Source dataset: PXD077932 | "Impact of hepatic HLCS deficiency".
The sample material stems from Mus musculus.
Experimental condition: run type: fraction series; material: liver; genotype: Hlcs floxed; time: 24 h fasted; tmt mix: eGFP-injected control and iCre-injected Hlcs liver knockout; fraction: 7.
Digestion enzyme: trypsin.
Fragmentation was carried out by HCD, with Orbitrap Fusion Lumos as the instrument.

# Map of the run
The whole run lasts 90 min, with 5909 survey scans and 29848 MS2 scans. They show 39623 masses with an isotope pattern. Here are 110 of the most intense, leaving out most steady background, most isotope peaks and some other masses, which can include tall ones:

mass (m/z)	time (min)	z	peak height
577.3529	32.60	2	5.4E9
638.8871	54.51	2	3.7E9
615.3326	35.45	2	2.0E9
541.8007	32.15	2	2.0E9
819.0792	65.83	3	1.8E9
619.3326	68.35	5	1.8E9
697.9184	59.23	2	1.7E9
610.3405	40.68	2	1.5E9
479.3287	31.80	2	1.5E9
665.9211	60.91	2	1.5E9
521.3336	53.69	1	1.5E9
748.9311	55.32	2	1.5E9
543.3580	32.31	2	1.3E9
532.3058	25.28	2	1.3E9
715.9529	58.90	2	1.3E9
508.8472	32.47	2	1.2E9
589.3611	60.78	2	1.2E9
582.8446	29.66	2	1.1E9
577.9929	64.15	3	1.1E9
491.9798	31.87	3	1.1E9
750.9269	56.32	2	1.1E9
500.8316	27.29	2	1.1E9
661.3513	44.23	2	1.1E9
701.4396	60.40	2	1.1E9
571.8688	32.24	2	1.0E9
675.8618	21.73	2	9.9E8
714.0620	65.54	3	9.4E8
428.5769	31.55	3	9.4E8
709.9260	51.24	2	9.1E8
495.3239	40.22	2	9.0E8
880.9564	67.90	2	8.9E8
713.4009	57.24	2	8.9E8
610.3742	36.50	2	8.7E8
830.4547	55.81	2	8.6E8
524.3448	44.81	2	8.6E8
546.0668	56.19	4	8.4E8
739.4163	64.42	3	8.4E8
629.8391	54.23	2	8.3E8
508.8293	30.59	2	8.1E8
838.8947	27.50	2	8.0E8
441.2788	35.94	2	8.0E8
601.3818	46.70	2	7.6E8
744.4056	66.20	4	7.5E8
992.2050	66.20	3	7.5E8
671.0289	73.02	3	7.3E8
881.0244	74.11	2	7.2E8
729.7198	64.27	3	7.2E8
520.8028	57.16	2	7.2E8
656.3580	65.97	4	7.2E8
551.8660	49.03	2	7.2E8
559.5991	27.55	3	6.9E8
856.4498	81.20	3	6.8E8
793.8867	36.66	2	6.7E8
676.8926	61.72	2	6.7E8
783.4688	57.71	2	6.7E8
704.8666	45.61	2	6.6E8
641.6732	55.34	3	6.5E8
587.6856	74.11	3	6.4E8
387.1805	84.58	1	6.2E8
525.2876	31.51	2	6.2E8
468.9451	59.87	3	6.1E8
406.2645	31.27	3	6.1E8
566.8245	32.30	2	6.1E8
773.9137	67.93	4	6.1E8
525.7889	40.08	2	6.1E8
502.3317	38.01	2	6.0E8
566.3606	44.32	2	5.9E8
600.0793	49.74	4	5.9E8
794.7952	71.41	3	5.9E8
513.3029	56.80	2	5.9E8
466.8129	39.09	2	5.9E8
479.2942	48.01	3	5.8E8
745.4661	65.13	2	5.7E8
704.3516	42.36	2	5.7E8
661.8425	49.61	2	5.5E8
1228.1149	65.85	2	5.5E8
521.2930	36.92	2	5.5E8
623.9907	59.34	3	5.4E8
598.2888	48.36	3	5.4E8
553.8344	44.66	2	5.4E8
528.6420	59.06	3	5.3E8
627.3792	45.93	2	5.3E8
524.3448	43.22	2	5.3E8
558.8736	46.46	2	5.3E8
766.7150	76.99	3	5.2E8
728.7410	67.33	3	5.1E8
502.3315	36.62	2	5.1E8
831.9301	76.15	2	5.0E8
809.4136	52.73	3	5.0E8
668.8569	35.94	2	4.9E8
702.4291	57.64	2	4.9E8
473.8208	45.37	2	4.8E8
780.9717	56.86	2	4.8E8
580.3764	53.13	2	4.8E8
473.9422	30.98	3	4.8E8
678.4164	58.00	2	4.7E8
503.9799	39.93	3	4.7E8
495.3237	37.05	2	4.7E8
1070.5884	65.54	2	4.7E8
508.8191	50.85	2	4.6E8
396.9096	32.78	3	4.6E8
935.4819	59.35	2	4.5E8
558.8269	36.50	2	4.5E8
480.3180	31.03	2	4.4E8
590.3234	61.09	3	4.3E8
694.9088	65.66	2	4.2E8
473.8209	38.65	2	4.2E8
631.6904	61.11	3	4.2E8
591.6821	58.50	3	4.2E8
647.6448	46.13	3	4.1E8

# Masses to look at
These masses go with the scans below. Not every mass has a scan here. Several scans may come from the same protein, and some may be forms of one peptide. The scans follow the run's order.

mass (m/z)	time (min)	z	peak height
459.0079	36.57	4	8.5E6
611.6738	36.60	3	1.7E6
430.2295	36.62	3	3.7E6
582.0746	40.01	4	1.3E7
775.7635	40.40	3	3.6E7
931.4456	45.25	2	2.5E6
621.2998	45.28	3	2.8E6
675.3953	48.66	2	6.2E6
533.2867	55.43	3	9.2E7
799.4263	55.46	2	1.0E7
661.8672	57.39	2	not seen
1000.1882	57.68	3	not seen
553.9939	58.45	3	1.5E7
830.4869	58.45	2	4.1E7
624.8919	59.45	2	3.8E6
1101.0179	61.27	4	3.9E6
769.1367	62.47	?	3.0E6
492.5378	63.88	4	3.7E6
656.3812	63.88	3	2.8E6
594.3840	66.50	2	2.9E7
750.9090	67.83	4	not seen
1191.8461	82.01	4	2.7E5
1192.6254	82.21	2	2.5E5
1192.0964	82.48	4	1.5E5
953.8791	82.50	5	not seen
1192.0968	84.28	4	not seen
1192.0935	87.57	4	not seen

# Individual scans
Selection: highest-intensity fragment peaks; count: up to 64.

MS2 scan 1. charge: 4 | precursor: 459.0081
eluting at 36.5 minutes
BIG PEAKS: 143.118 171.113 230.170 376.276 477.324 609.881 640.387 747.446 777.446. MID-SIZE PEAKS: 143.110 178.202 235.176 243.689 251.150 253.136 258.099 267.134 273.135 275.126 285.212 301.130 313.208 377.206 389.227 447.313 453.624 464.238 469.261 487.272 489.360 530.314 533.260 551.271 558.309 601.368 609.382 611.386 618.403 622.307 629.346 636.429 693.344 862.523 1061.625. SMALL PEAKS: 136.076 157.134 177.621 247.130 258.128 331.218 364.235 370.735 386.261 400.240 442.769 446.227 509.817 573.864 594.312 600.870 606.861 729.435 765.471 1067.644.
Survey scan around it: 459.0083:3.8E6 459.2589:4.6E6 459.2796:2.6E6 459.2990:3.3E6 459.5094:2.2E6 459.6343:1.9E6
Match: [TMT6plex]-M[Oxidation]SSAALIHHYTK[TMT6plex] (99%)
Protein: 4-hydroxy-2-oxoglutarate aldolase, mitochondrial (Hoga1, Q9DCU9)
Fragment matches: {"y3": 640.387, "y1": 376.276, "cleaved tag": 230.170, "y2": 477.324, "y4": 777.446, "b1": 377.206, "b3": 551.271, "b4": 622.307, "y4^2+": 389.227, "b3-CH4SO": 487.272, "b2": 464.238, "b4-CH4SO": 558.309, "b5": 693.344, "b3-H2O": 533.260, "b5-CH4SO": 629.346, "int(LIH)": 364.235, "b2-CH4SO": 400.240, "imm Y": 136.076, "b2-H2O": 446.227, "a4": 594.312}

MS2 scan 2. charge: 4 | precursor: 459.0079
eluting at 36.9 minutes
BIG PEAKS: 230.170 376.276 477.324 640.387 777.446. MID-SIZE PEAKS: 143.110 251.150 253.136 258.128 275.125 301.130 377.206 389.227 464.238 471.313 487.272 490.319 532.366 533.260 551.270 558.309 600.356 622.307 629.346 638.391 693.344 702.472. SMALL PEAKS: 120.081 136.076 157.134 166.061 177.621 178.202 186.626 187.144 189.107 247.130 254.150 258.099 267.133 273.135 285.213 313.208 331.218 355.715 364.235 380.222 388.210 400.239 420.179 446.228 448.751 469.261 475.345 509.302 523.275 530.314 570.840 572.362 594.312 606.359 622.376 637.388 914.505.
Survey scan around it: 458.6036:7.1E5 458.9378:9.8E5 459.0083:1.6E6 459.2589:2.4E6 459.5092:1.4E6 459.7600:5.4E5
Same precursor as scan 1 and at about the same time. The peaks in common include scan 1's b3, b4, b5, y1, y2, y3, y4 and y4^2+.
Match: [TMT6plex]-M[Oxidation]SSAALIHHYTK[TMT6plex] (99%)
Protein: 4-hydroxy-2-oxoglutarate aldolase, mitochondrial (Hoga1, Q9DCU9)
Fragment matches: {"y3": 640.387, "y4": 777.446, "y2": 477.324, "y1": 376.276, "cleaved tag": 230.170, "b1": 377.206, "y4^2+": 389.227, "b4": 622.307, "b3": 551.270, "b5": 693.344, "int(HH)": 275.125, "b3-CH4SO": 487.272, "b2": 464.238, "b4-CH4SO": 558.309, "b3-H2O": 533.260, "b5-CH4SO": 629.346, "int(HY)": 301.130, "int(IH)": 251.150, "int(LIH)": 364.235, "b2-CH4SO": 400.239, "b2-H2O": 446.228, "y8^2+": 606.359, "imm Y": 136.076, "int(HY-CO)": 273.135, "y5": 914.505, "a4": 594.312, "y3-H2O": 622.376, "int(HH-CO)": 247.130, "int(IHH)": 388.210, "y5-H2O^2+": 448.751, "y7^2+": 570.840, "a3": 523.275, "y4-H2O^2+": 380.222}

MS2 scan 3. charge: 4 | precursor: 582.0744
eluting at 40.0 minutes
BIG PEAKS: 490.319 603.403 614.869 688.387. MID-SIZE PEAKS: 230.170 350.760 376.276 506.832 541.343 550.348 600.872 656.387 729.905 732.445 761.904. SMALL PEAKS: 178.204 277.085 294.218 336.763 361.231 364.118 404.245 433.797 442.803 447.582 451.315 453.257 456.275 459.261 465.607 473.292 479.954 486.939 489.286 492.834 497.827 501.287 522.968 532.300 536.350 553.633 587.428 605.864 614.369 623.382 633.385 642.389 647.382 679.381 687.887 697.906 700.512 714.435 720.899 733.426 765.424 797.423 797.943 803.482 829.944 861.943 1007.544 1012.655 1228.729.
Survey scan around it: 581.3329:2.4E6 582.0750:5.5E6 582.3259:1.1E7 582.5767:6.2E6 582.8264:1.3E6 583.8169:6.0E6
Match: [TMT6plex]-K[TMT6plex]LPSQSEM[Oxidation]M[Oxidation]AEINK[TMT6plex] (99%)
Protein: Flavin-containing monooxygenase 5 (Fmo5, P97872)
Fragment matches: {"b7^2+": 614.869, "y2": 490.319, "b8^2+": 688.387, "y3": 603.403, "b5^2+": 506.832, "b6^2+": 550.348, "y4": 732.445, "y1": 376.276, "cleaved tag": 230.170, "b6-H2O^2+": 541.343, "b9^2+": 761.904, "b2^2+": 350.760, "y4-H2O": 714.435, "b4^2+": 442.803, "b7-H2O^2+": 605.864, "y5": 803.482, "b8-H2O^2+": 679.381, "y2-NH3": 473.292, "b2": 700.512, "b1": 587.428, "int(EM[Oxidation])": 277.085, "b7": 1228.729, "b5": 1012.655, "b11^2+": 861.943, "b1^2+": 294.218, "b5-H2O^2+": 497.827, "b10^2+": 797.423, "b4-H2O^2+": 433.797, "int(SEM[Oxidation])": 364.118}

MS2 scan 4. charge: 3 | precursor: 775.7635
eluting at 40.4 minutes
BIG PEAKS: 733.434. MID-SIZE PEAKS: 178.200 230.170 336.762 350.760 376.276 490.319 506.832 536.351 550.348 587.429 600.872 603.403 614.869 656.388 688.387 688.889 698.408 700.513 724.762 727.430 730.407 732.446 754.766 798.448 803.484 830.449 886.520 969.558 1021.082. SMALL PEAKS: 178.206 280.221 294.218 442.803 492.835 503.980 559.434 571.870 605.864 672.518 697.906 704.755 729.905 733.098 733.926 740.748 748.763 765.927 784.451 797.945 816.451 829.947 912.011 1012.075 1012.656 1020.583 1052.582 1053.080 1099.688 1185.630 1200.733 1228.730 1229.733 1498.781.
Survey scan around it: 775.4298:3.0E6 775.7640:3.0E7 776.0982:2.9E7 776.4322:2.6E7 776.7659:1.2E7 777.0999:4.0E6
The same neutral mass as scan 3, at another charge and at about the same time. The peaks in common include that scan's b7, b7^2+, b8^2+, y1, y2, y3, y4 and y5.
Match: [TMT6plex]-K[TMT6plex]LPSQSEM[Oxidation]M[Oxidation]AEINK[TMT6plex] (99%)
Protein: Flavin-containing monooxygenase 5 (Fmo5, P97872)
Fragment matches: {"y2": 490.319, "y3": 603.403, "b7^2+": 614.869, "cleaved tag": 230.170, "y5": 803.484, "y4": 732.446, "b1": 587.429, "y1": 376.276, "b5^2+": 506.832, "b8^2+ isotope": 688.889, "b2": 700.513, "b6^2+": 550.348, "y6-CH4SO": 886.520, "b2^2+": 350.760, "b8^2+": 688.387, "b7 isotope": 1229.733, "b4^2+": 442.803, "b7": 1228.730, "b1^2+": 294.218, "b5": 1012.656, "a2": 672.518, "a7": 1200.733, "a1": 559.434, "b7-H2O^2+": 605.864, "b6": 1099.688}

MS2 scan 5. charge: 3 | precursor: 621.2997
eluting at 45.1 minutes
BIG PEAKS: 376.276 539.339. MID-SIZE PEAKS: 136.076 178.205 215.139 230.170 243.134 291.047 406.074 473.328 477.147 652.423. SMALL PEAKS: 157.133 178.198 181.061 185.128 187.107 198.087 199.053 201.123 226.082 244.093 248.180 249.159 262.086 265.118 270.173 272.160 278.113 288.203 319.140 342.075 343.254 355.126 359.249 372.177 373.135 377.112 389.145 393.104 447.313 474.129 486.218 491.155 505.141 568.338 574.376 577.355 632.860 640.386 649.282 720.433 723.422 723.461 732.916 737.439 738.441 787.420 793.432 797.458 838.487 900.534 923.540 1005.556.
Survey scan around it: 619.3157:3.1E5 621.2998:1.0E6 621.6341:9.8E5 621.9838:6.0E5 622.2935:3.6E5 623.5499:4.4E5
Match: LEENYNM[Oxidation]NDALYK[TMT6plex] (99%)
Protein: Serpin B6 (Serpinb6, Q60854)
Fragment matches: {"y2": 539.339, "y1": 376.276, "imm Y": 136.076, "y3": 652.423, "cleaved tag": 230.170, "a2": 215.139, "b2": 243.134, "y4": 723.461, "b5": 649.282, "int(NY)": 278.113, "int(NM[Oxidation])": 262.086, "int(AL)": 185.128, "int(EN)": 244.093, "int(M[Oxidation]ND)": 377.112, "int(AL-CO)": 157.133, "int(NM[Oxidation]ND)": 491.155, "int(EEN-H2O)": 355.126, "y5": 838.487, "b3": 372.177, "b4": 486.218, "int(EN-H2O)": 226.082, "y1-NH3": 359.249, "y2^2+": 270.173, "int(EEN)": 373.135}

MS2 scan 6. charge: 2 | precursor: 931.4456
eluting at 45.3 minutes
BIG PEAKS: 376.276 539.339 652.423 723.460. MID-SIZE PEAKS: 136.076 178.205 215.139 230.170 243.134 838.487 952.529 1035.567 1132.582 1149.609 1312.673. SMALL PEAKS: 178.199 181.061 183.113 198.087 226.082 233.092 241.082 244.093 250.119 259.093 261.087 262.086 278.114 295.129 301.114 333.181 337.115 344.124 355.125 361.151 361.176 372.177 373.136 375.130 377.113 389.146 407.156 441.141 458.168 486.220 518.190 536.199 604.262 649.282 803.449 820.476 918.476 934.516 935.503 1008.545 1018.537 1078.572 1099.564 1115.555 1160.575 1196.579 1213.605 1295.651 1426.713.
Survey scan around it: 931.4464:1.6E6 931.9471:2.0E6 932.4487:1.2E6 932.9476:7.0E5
Same neutral mass as scan 5, in a different charge state and at about the same time. The peaks in common include that scan's b3, b4, b5, y1, y2, y3, y4 and y5.
Match: LEENYNM[Oxidation]NDALYK[TMT6plex] (99%)
Protein: Serpin B6 (Serpinb6, Q60854)
Fragment matches: {"y2": 539.339, "y4": 723.460, "y1": 376.276, "y3": 652.423, "y6": 952.529, "y8-CH4SO": 1149.609, "y5": 838.487, "cleaved tag": 230.170, "y7-CH4SO": 1035.567, "b2": 243.134, "a2": 215.139, "imm Y": 136.076, "y9-CH4SO": 1312.673, "int(NY)": 278.114, "int(EEN-H2O)": 355.125, "int(EN)": 244.093, "b5": 649.282, "y8": 1213.605, "int(EN-H2O)": 226.082, "y7": 1099.564, "b3": 372.177, "int(NM[Oxidation])": 262.086, "int(EE-H2O)": 241.082, "int(NY-CO)": 250.119, "int(EEN)": 373.136, "y6-NH3": 935.503, "b4": 486.220, "int(ENY)": 407.156, "int(M[Oxidation]ND)": 377.113, "int(EE)": 259.093, "int(ENY-H2O)": 389.146, "y5-H2O": 820.476, "y6-H2O": 934.516, "y10-CH4SO": 1426.713, "y8-NH3": 1196.579, "int(EENY)": 536.199, "int(NDA)": 301.114}

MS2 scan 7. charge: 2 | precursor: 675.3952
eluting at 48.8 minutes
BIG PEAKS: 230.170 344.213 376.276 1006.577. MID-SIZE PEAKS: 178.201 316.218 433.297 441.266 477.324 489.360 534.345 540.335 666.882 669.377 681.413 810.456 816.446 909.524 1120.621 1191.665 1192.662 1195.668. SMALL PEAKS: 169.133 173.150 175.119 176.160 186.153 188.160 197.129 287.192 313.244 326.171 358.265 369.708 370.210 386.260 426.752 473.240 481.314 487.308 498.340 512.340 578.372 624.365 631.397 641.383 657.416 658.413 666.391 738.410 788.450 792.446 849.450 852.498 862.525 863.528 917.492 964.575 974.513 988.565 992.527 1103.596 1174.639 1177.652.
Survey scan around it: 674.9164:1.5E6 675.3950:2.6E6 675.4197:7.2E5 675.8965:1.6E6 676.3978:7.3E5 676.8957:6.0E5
Match: [TMT6plex]-NPVEFTGK[TMT6plex] (99%)
Protein: Flavin-containing monooxygenase 5 (Fmo5, P97872)
Fragment matches: {"cleaved tag": 230.170, "y7": 1006.577, "b1": 344.213, "y1": 376.276, "y5": 810.456, "y4": 681.413, "b4": 669.377, "y3": 534.345, "y2": 433.297, "a1": 316.218, "b3": 540.335, "y6": 909.524, "b2": 441.266, "p-NH3^2+": 666.882, "b5": 816.446, "a3": 512.340, "y5-H2O": 792.446, "int(PVE)": 326.171, "a4": 641.383, "b6": 917.492, "int(PV-CO)": 169.133, "int(PV)": 197.129, "a5": 788.450, "b7": 974.513, "int(PVEF)": 473.240, "y7-H2O": 988.565, "y1-H2O": 358.265, "p-H2O^2+": 666.391}
Likely co-fragmented peptide: [TMT6plex]-GVTHNIPLLR (2+, m/z 674.92): y1 175.119, b2 386.260, b3 487.308, y4 498.340, b4 624.365, b5 738.410, y7 862.525

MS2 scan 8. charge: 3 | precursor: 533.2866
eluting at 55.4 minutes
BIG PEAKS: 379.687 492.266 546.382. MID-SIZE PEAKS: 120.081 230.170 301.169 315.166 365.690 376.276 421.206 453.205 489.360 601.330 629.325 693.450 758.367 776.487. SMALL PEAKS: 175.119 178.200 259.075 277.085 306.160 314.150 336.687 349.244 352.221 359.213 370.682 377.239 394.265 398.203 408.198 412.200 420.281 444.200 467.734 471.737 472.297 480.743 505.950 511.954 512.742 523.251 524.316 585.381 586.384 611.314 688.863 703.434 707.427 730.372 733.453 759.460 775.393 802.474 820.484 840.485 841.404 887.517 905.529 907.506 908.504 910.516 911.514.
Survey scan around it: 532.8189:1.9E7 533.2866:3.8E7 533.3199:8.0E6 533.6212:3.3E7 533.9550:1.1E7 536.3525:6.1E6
Match: [TMT6plex]-FDHEM[Oxidation]FGLK[TMT6plex] (99%)
Protein: Flavin-containing monooxygenase 5 (Fmo5, P97872)
Fragment matches: {"b2": 492.266, "y3": 546.382, "b4^2+": 379.687, "b3": 629.325, "y4": 693.450, "b3^2+": 315.166, "y1": 376.276, "y2": 489.360, "y5-CH4SO": 776.487, "cleaved tag": 230.170, "b5^2+": 453.205, "a3": 601.330, "b4": 758.367, "imm F": 120.081, "b1": 377.239, "a4": 730.372, "p-CH4SO^3+": 511.954, "y6-CH4SO": 905.529, "b5-CH4SO": 841.404, "int(EM[Oxidation]-H2O)": 259.075, "b4-H2O^2+": 370.682, "y8^2+": 611.314, "b5-H2O^2+": 444.200, "a1": 349.244, "int(EM[Oxidation])": 277.085, "b3-H2O^2+": 306.160, "y5": 840.485}

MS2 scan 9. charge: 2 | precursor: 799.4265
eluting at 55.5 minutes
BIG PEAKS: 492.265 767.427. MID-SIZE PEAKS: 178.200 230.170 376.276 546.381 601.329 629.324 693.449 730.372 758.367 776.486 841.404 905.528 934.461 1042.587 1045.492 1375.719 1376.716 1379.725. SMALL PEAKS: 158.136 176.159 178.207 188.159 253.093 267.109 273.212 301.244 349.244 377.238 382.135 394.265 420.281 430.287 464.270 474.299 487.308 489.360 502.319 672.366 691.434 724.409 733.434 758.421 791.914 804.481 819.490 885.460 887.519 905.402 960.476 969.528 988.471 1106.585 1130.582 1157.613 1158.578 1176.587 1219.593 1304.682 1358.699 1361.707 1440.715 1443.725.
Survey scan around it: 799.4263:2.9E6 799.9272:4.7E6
The same neutral mass as scan 8, at another charge and at about the same time. Recurring here: that scan's b1, b2, b3, b4, y1, y2, y3 and y4.
Match: [TMT6plex]-FDHEM[Oxidation]FGLK[TMT6plex] (99%)
Protein: Flavin-containing monooxygenase 5 (Fmo5, P97872)
Fragment matches: {"p-CH4SO^2+": 767.427, "b2": 492.265, "cleaved tag": 230.170, "y7-CH4SO": 1042.587, "b4": 758.367, "y5-CH4SO": 776.486, "y1": 376.276, "y3": 546.381, "b3": 629.324, "y4": 693.449, "y6-CH4SO": 905.528, "a3": 601.329, "a4": 730.372, "b5-CH4SO": 841.404, "b7-CH4SO": 1045.492, "b1": 377.238, "b8-CH4SO": 1158.578, "y8-CH4SO": 1157.613, "a1": 349.244, "b6-CH4SO": 988.471, "y2": 489.360, "a2": 464.270, "y7": 1106.585, "b5": 905.402, "int(DHE)": 382.135, "y6": 969.528}

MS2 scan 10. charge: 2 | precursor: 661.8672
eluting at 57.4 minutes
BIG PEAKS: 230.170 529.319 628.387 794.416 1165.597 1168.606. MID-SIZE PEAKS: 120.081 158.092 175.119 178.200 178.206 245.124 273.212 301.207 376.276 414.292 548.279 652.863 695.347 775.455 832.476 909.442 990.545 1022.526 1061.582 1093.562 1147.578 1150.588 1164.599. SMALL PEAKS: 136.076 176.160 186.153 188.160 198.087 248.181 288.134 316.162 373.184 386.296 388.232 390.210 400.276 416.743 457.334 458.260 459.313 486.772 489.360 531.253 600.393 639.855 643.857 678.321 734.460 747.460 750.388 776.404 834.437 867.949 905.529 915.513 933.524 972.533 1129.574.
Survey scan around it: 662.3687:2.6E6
Match: [TMT6plex]-ALDVFGTGASR (99%)
Protein: Transmembrane protein 135 (Tmem135, Q9CYV5)
Fragment matches: {"y8": 794.416, "b3": 529.319, "cleaved tag": 230.170, "b4": 628.387, "b1": 301.207, "y10": 1022.526, "y9": 909.442, "y1": 175.119, "b6": 832.476, "a1": 273.212, "b5": 775.455, "imm F": 120.081, "y7": 695.347, "p-H2O^2+": 652.863, "b8": 990.545, "y2-NH3": 245.124, "b2": 414.292, "b9": 1061.582, "y1-NH3": 158.092, "y6": 548.279, "b7": 933.524, "y6-NH3": 531.253, "y4": 390.210, "a7": 905.529, "a5": 747.460, "y8-H2O": 776.404, "y7-NH3": 678.321, "a2": 386.296, "b8-H2O": 972.533, "y3-NH3": 316.162, "y4-NH3": 373.184, "a4": 600.393, "b7-H2O": 915.513}

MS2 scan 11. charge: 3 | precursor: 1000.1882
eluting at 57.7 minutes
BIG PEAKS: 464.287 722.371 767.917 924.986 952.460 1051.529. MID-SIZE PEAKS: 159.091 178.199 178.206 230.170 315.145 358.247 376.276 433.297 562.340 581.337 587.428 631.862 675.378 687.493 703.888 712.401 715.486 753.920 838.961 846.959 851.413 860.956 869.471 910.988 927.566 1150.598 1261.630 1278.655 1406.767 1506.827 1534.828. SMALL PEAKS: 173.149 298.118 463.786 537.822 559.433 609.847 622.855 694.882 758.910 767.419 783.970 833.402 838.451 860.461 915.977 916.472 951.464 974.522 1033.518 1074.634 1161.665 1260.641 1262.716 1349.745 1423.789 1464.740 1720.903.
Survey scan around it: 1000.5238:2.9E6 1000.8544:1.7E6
Match: [TMT6plex]-K[TMT6plex]QPDFSTSGQWQVVTEC[Carbamidomethyl]EGK[TMT6plex] (99%)
Protein: Flavin-containing monooxygenase 5 (Fmo5, P97872)
Fragment matches: {"b10^2+": 767.917, "y6": 952.460, "y7": 1051.529, "b12^2+": 924.986, "y4": 722.371, "b4^2+": 464.287, "y2": 433.297, "b11^2+": 860.956, "y8": 1150.598, "y5": 851.413, "cleaved tag": 230.170, "b10": 1534.828, "b4": 927.566, "b9^2+": 703.888, "b2": 715.486, "b1": 587.428, "y1": 376.276, "y3": 562.340, "imm W": 159.091, "y9": 1278.655, "b9": 1406.767, "int(QW)": 315.145, "a10": 1506.827, "b7^2+": 631.862, "b6^2+": 581.337, "y9-NH3": 1261.630, "b8^2+": 675.378, "b2^2+": 358.247, "a2": 687.493, "b7-H2O^2+": 622.855, "b5": 1074.634, "b7": 1262.716, "b12-NH3^2+": 916.472, "y5-H2O": 833.402, "b6": 1161.665, "b8": 1349.745, "y10": 1464.740, "b13^2+": 974.522, "b5^2+": 537.822, "b9-H2O^2+": 694.882, "b10-H2O^2+": 758.910, "y7-H2O": 1033.518, "b11": 1720.903, "y9-H2O": 1260.641, "a1": 559.433, "b12-H2O^2+": 915.977}

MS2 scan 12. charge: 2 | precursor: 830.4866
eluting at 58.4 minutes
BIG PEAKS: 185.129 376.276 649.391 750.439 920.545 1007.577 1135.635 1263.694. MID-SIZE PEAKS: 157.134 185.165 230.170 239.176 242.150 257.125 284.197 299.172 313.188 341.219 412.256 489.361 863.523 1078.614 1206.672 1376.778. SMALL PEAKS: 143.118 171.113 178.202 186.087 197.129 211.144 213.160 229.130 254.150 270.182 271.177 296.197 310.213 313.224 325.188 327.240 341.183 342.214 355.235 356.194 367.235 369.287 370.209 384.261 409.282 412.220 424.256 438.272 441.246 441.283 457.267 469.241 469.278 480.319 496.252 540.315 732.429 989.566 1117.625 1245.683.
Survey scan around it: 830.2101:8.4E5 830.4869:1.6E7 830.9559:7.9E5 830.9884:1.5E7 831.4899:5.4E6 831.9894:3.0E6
Match: IAVIGAGASGLTC[Carbamidomethyl]IK[TMT6plex] (99%)
Protein: Flavin-containing monooxygenase 5 (Fmo5, P97872)
Fragment matches: {"y4": 750.439, "b2": 185.129, "y7": 1007.577, "y1": 376.276, "y11": 1263.694, "y3": 649.391, "y9": 1135.635, "y6": 920.545, "b3": 284.197, "y2": 489.361, "y8": 1078.614, "cleaved tag": 230.170, "y5": 863.523, "y10": 1206.672, "a2": 157.134, "int(IGA)": 242.150, "y12": 1376.778, "int(AVIG)": 341.219, "int(IGAG)": 299.172, "int(VI-CO)": 185.165, "int(GAGA)": 257.125, "int(AV)": 171.113, "y7-H2O": 989.566, "y11-H2O": 1245.683, "y9-H2O": 1117.625, "int(VIG)": 270.182, "int(GAG)": 186.087, "int(AV-CO)": 143.118, "int(VI)": 213.160, "y4-H2O": 732.429}

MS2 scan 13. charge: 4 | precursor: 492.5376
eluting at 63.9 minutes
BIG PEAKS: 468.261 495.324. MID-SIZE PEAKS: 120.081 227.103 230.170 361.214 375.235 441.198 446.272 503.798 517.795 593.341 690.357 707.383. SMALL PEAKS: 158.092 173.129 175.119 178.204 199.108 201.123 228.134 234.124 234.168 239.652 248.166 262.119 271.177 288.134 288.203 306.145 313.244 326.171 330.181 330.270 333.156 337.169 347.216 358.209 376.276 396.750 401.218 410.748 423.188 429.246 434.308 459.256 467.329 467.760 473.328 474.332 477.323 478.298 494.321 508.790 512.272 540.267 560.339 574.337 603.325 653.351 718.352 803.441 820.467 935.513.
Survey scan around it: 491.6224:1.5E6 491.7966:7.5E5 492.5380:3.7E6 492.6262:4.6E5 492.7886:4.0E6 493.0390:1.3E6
Match: [TMT6plex]-KHPEVDVLINFASLR (65%); or K[TMT6plex]HPEVDVLINFASLR (35%)
Protein: ATP-citrate synthase (Acly, Q91V92)
Fragment matches (first sequence): {"b6^2+": 468.261, "b2": 495.324, "b7^2+": 517.795, "y6": 707.383, "int(PEVD)": 441.198, "y4": 446.272, "b4^2+": 361.214, "y5": 593.341, "y3": 375.235, "imm F": 120.081, "int(PE)": 227.103, "y6-NH3": 690.357, "cleaved tag": 230.170, "b8^2+": 574.337, "b5^2+": 410.748, "y1": 175.119, "a2": 467.329, "y7-NH3": 803.441, "int(PEV)": 326.171, "y7": 820.467, "b2-NH3": 478.298, "int(NF-CO)": 234.124, "int(PEVDV)": 540.267, "b2^2+": 248.166, "int(PE-CO)": 199.108, "int(SL-CO)": 173.129, "y2-NH3": 271.177, "y1-NH3": 158.092, "a1": 330.270, "int(NF)": 262.119, "int(SL)": 201.123, "y3-NH3": 358.209, "y2": 288.203, "b6": 935.513, "int(NFA)": 333.156, "b6-H2O^2+": 459.256, "y4-NH3": 429.246, "int(IN)": 228.134, "b7-H2O^2+": 508.790, "int(PEVDVL)": 653.351, "int(FAS)": 306.145, "b2-NH3^2+": 239.652, "int(FAS-H2O)": 288.134}

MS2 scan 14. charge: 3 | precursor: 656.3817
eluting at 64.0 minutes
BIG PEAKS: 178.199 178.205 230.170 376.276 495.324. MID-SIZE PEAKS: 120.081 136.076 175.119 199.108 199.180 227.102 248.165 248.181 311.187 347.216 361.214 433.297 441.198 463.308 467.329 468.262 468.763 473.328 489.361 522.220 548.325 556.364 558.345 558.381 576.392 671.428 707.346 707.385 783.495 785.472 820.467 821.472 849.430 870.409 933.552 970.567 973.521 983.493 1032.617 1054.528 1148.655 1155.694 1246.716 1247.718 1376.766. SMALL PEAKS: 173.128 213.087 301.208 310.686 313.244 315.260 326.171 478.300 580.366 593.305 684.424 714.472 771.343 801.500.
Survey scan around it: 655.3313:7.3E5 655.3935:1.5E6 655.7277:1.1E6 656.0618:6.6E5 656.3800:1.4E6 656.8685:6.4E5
Match: [TMT6plex]-KHPEVDVLINFASLR (55%); or K[TMT6plex]HPEVDVLINFASLR (35%)
Protein: ATP-citrate synthase (Acly, Q91V92)
Fragment matches (first sequence): {"cleaved tag": 230.170, "b2": 495.324, "imm F": 120.081, "y1": 175.119, "b2^2+": 248.165, "b6^2+ isotope": 468.763, "b6^2+": 468.262, "a2": 467.329, "y8": 933.552, "int(PEVD)": 441.198, "b4^2+": 361.214, "y7": 820.467, "y9": 1032.617, "y6": 707.385, "y11": 1246.716, "int(PEV)": 326.171, "b2-NH3": 478.300}

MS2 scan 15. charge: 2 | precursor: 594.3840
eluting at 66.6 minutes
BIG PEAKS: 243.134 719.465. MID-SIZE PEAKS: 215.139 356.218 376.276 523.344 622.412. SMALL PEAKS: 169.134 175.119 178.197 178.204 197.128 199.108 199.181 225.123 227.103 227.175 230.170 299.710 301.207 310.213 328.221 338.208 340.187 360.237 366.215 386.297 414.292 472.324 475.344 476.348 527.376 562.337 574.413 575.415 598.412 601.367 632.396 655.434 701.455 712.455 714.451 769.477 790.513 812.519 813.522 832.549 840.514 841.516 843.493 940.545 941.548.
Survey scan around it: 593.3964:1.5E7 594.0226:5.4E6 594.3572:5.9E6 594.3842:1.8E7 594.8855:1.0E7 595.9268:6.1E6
Match: EILIPVFK[TMT6plex] (99%)
Protein: ATP-citrate synthase (Acly, Q91V92)
Fragment matches: {"y4": 719.465, "b2": 243.134, "y2": 523.344, "a2": 215.139, "y1": 376.276, "b3": 356.218, "y3": 622.412, "cleaved tag": 230.170, "int(PV-CO)": 169.134, "int(PV)": 197.128, "b2-H2O": 225.123, "b3-H2O": 338.208, "int(IL-CO)": 199.181, "y5": 832.549, "y4^2+": 360.237, "a3": 328.221, "y4-H2O": 701.455, "int(IL)": 227.175, "int(IPV)": 310.213}

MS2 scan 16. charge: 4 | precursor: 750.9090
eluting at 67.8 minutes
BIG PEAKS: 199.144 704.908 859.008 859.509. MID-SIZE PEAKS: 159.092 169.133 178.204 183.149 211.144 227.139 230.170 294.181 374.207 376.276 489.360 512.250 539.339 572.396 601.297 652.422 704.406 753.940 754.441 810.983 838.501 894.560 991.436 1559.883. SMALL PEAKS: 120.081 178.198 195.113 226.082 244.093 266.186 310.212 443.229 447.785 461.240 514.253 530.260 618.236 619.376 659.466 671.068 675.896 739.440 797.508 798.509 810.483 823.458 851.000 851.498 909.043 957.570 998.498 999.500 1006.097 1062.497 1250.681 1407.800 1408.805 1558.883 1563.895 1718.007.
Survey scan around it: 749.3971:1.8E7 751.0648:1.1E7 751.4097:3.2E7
Match: no peptide assigned

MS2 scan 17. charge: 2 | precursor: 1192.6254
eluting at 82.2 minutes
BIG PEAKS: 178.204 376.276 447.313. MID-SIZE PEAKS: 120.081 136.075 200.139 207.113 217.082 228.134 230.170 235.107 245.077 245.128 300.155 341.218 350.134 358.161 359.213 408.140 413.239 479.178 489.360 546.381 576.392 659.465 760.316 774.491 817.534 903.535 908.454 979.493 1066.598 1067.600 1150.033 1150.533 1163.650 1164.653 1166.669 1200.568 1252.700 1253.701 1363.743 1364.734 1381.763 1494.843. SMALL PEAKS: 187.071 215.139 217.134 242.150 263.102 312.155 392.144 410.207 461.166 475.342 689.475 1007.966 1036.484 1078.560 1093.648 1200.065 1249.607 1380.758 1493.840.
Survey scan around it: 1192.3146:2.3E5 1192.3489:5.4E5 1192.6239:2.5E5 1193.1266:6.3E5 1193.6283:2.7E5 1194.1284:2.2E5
Match: SFDELGEIIQSVYEDLVAK[TMT6plex] (99%)
Protein: ATP-citrate synthase (Acly, Q91V92)
Fragment matches: {"y1": 376.276, "y2": 447.313, "cleaved tag": 230.170, "y3": 546.381, "y4": 659.465, "y7 isotope": 1067.600, "imm F": 120.081, "b3": 350.134, "y7": 1066.598, "a2": 207.113, "int(ELG)": 300.155, "y5": 774.491, "y9 isotope": 1253.701, "int(DEL)": 358.161, "y6": 903.535, "imm Y": 136.075, "y10 isotope": 1381.763, "int(YED)": 408.140, "y9": 1252.700, "b4": 479.178, "b7-H2O": 760.316, "b2": 235.107, "int(LGEI)": 413.239, "y10-NH3": 1363.743, "y10": 1380.758, "y11": 1493.840, "int(FDE)": 392.144, "b4-H2O": 461.166}

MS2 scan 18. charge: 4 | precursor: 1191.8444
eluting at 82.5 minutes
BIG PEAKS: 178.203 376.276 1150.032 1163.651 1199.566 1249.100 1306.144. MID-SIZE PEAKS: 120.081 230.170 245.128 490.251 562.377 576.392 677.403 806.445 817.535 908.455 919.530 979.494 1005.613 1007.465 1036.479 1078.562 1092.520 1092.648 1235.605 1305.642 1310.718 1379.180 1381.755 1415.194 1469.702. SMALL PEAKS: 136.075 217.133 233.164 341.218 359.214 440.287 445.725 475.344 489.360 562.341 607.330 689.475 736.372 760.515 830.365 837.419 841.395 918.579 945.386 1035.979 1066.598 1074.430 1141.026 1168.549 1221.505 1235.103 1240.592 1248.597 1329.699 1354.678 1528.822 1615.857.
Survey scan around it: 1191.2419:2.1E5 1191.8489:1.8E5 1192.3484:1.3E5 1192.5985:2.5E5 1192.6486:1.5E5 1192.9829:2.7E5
Match: [TMT6plex]-EFTETAAVFEDGSREDGIDVVIFATGYSFAFPFLEDSVK[TMT6plex] (99%)
Protein: Flavin-containing monooxygenase 5 (Fmo5, P97872)
Fragment matches: {"b19^2+": 1150.032, "y8": 1163.651, "b21^2+": 1249.100, "b20^2+": 1199.566, "y1": 376.276, "b22^2+ isotope": 1306.144, "y3": 562.377, "y9": 1310.718, "b7": 979.494, "b22^2+": 1305.642, "imm F": 120.081, "y4": 677.403, "b17^2+ isotope": 1036.479, "b16^2+": 1007.465, "y5": 806.445, "b6": 908.455, "y10": 1381.755, "cleaved tag": 230.170, "b8": 1078.562, "int(FP)": 245.128, "b18^2+": 1092.520, "b11": 1469.702, "y6": 919.530, "b23^2+": 1379.180, "b17^2+": 1035.979, "b4": 736.372, "y7": 1066.598, "b19-H2O^2+": 1141.026, "b1": 359.214, "int(FP-CO)": 217.133, "b10": 1354.678, "imm Y": 136.075, "b5": 837.419, "y2": 475.344, "y12": 1615.857, "y11": 1528.822, "b3": 607.330, "b21-NH3^2+": 1240.592}

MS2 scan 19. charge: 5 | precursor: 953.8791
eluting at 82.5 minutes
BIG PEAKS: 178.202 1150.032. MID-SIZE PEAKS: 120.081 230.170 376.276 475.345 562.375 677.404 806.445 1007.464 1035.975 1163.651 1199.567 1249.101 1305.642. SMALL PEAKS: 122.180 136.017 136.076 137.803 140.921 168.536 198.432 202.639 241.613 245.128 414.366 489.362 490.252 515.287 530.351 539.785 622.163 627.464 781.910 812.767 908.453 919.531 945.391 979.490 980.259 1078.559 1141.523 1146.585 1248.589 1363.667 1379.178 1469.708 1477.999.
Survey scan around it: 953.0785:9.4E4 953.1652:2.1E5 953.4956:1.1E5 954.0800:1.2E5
Match: [TMT6plex]-EFTETAAVFEDGSREDGIDVVIFATGYSFAFPFLEDSVK[TMT6plex] at M+1 (90%)
Protein: Flavin-containing monooxygenase 5 (Fmo5, P97872)
Fragment matches: {"b19^2+": 1150.032, "y1": 376.276, "b20^2+": 1199.567, "y8": 1163.651, "b21^2+": 1249.101, "b22^2+": 1305.642, "y4": 677.404, "b17^2+": 1035.975, "imm F": 120.081, "b16^2+": 1007.464, "y3": 562.375, "y5": 806.445, "y2": 475.345, "cleaved tag": 230.170, "b7": 979.490, "b8": 1078.559, "b11": 1469.708, "int(FP)": 245.128, "b23^2+": 1379.178, "y6": 919.531, "b19-NH3^2+": 1141.523, "imm Y": 136.076, "b6": 908.453}

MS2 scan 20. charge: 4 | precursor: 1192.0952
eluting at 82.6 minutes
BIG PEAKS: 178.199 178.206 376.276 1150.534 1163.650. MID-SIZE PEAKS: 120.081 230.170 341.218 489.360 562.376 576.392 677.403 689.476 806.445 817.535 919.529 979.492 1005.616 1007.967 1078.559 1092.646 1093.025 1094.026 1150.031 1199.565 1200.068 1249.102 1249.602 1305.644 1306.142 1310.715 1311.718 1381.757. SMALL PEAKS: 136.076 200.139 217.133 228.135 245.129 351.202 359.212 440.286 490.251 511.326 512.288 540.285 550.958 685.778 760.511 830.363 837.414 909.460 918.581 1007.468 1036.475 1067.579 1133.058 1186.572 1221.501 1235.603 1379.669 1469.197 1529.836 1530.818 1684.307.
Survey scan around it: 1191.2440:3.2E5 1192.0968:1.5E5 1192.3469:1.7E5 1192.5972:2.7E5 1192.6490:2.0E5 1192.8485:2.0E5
Match: [TMT6plex]-EFTETAAVFEDGSREDGIDVVIFATGYSFAFPFLEDSVK[TMT6plex] at M+1 (75%)
Protein: Flavin-containing monooxygenase 5 (Fmo5, P97872), if the peptide is right
Fragment matches: {"b19^2+ isotope": 1150.534, "y1": 376.276, "y8": 1163.650, "b21^2+ isotope": 1249.602, "b20^2+ isotope": 1200.068, "b19^2+": 1150.031, "y3": 562.376, "cleaved tag": 230.170, "b21^2+": 1249.102, "b20^2+": 1199.565, "b7": 979.492, "b22^2+ isotope": 1306.142, "y9 isotope": 1311.718, "imm F": 120.081, "b16^2+ isotope": 1007.967, "b8": 1078.559, "y5": 806.445, "y9": 1310.715, "y6": 919.529, "y4": 677.403, "y10": 1381.757, "b22^2+": 1305.644, "b1": 359.212, "b16^2+": 1007.468, "imm Y": 136.076, "b5": 837.414}

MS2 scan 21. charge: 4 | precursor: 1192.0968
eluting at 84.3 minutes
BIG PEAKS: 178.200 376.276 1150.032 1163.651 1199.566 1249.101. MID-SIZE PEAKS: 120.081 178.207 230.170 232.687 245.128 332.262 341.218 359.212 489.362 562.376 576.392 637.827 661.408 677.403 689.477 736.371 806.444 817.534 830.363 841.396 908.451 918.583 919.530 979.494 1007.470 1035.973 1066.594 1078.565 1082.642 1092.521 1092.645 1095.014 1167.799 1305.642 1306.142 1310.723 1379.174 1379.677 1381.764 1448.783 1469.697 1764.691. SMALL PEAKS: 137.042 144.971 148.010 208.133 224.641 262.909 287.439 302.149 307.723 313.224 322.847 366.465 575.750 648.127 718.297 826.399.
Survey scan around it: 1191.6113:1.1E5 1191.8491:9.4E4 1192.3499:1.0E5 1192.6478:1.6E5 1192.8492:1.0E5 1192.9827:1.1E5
Match: [TMT6plex]-EFTETAAVFEDGSREDGIDVVIFATGYSFAFPFLEDSVK[TMT6plex] at M+1 (99%)
Protein: Flavin-containing monooxygenase 5 (Fmo5, P97872)
Fragment matches: {"b19^2+": 1150.032, "b21^2+": 1249.101, "y8": 1163.651, "b20^2+": 1199.566, "y1": 376.276, "b22^2+ isotope": 1306.142, "y3": 562.376, "y9": 1310.723, "b16^2+": 1007.470, "y5": 806.444, "y4": 677.403, "b22^2+": 1305.642, "b23^2+ isotope": 1379.677, "b7": 979.494, "y6": 919.530, "int(FP)": 245.128, "imm F": 120.081, "b8": 1078.565, "y10": 1381.764, "b17^2+": 1035.973, "cleaved tag": 230.170, "y7": 1066.594, "b4": 736.371, "b23^2+": 1379.174, "b11": 1469.697, "b18^2+": 1092.521, "b6": 908.451, "b1": 359.212}

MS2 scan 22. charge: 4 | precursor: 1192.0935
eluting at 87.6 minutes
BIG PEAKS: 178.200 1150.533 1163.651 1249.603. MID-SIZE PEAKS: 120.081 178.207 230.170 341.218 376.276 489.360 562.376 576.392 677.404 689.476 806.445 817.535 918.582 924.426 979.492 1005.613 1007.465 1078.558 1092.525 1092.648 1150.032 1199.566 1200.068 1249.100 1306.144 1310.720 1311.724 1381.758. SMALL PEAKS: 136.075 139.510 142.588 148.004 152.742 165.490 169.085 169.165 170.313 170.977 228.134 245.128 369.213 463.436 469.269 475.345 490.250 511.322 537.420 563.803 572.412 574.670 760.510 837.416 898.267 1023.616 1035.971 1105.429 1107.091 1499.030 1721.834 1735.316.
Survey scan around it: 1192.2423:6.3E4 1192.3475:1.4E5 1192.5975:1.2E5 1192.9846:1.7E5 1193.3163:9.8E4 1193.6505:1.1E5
Match: no peptide assigned

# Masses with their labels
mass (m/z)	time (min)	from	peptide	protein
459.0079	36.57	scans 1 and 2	[TMT6plex]-M[Oxidation]SSAALIHHYTK[TMT6plex]	Hoga1
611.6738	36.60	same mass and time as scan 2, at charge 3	[TMT6plex]-M[Oxidation]SSAALIHHYTK[TMT6plex]	Hoga1
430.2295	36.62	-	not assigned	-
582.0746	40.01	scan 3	[TMT6plex]-K[TMT6plex]LPSQSEM[Oxidation]M[Oxidation]AEINK[TMT6plex]	Fmo5
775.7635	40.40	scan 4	[TMT6plex]-K[TMT6plex]LPSQSEM[Oxidation]M[Oxidation]AEINK[TMT6plex]	Fmo5
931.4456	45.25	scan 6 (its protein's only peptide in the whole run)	LEENYNM[Oxidation]NDALYK[TMT6plex]	Serpinb6 (rests on one peptide)
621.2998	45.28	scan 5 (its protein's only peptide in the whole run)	LEENYNM[Oxidation]NDALYK[TMT6plex]	Serpinb6 (rests on one peptide)
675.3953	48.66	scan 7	[TMT6plex]-NPVEFTGK[TMT6plex]	Fmo5
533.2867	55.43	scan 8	[TMT6plex]-FDHEM[Oxidation]FGLK[TMT6plex]	Fmo5
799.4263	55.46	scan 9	[TMT6plex]-FDHEM[Oxidation]FGLK[TMT6plex]	Fmo5
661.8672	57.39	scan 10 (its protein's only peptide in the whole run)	[TMT6plex]-ALDVFGTGASR	Tmem135 (rests on one peptide)
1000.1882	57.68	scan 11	[TMT6plex]-K[TMT6plex]QPDFSTSGQWQVVTEC[Carbamidomethyl]EGK[TMT6plex]	Fmo5
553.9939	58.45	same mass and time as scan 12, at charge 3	IAVIGAGASGLTC[Carbamidomethyl]IK[TMT6plex]	Fmo5
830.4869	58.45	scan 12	IAVIGAGASGLTC[Carbamidomethyl]IK[TMT6plex]	Fmo5
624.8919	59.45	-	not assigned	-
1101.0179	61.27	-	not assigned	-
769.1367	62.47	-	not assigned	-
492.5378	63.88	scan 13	[TMT6plex]-KHPEVDVLINFASLR (site uncertain)	Acly
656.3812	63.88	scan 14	[TMT6plex]-KHPEVDVLINFASLR (site uncertain)	Acly
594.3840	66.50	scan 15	EILIPVFK[TMT6plex]	Acly
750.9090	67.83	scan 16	not assigned	-
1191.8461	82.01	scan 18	[TMT6plex]-EFTETAAVFEDGSREDGIDVVIFATGYSFAFPFLEDSVK[TMT6plex]	Fmo5
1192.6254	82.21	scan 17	SFDELGEIIQSVYEDLVAK[TMT6plex]	Acly
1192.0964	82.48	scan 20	[TMT6plex]-EFTETAAVFEDGSREDGIDVVIFATGYSFAFPFLEDSVK[TMT6plex] at M+1 (uncertain)	Fmo5, if the peptide is right
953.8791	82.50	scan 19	[TMT6plex]-EFTETAAVFEDGSREDGIDVVIFATGYSFAFPFLEDSVK[TMT6plex] at M+1	Fmo5
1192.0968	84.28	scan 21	[TMT6plex]-EFTETAAVFEDGSREDGIDVVIFATGYSFAFPFLEDSVK[TMT6plex] at M+1	Fmo5
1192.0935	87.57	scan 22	not assigned	-

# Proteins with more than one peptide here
- Scans 3, 4, 7, 8, 9, 11, 12, 18, 19 and 21: 6 peptides of Flavin-containing monooxygenase 5 (Fmo5, P97872). These scans cover residues 6-20, 116-135, 179-186, 265-273, 306-344 and 398-411 of its 533 residues. Scan 20 may belong here too.
- Scans 13, 14, 15 and 17: 3 peptides of ATP-citrate synthase (Acly, Q91V92). These scans cover residues 537-544, 552-566 and 779-797 of its 1091 residues.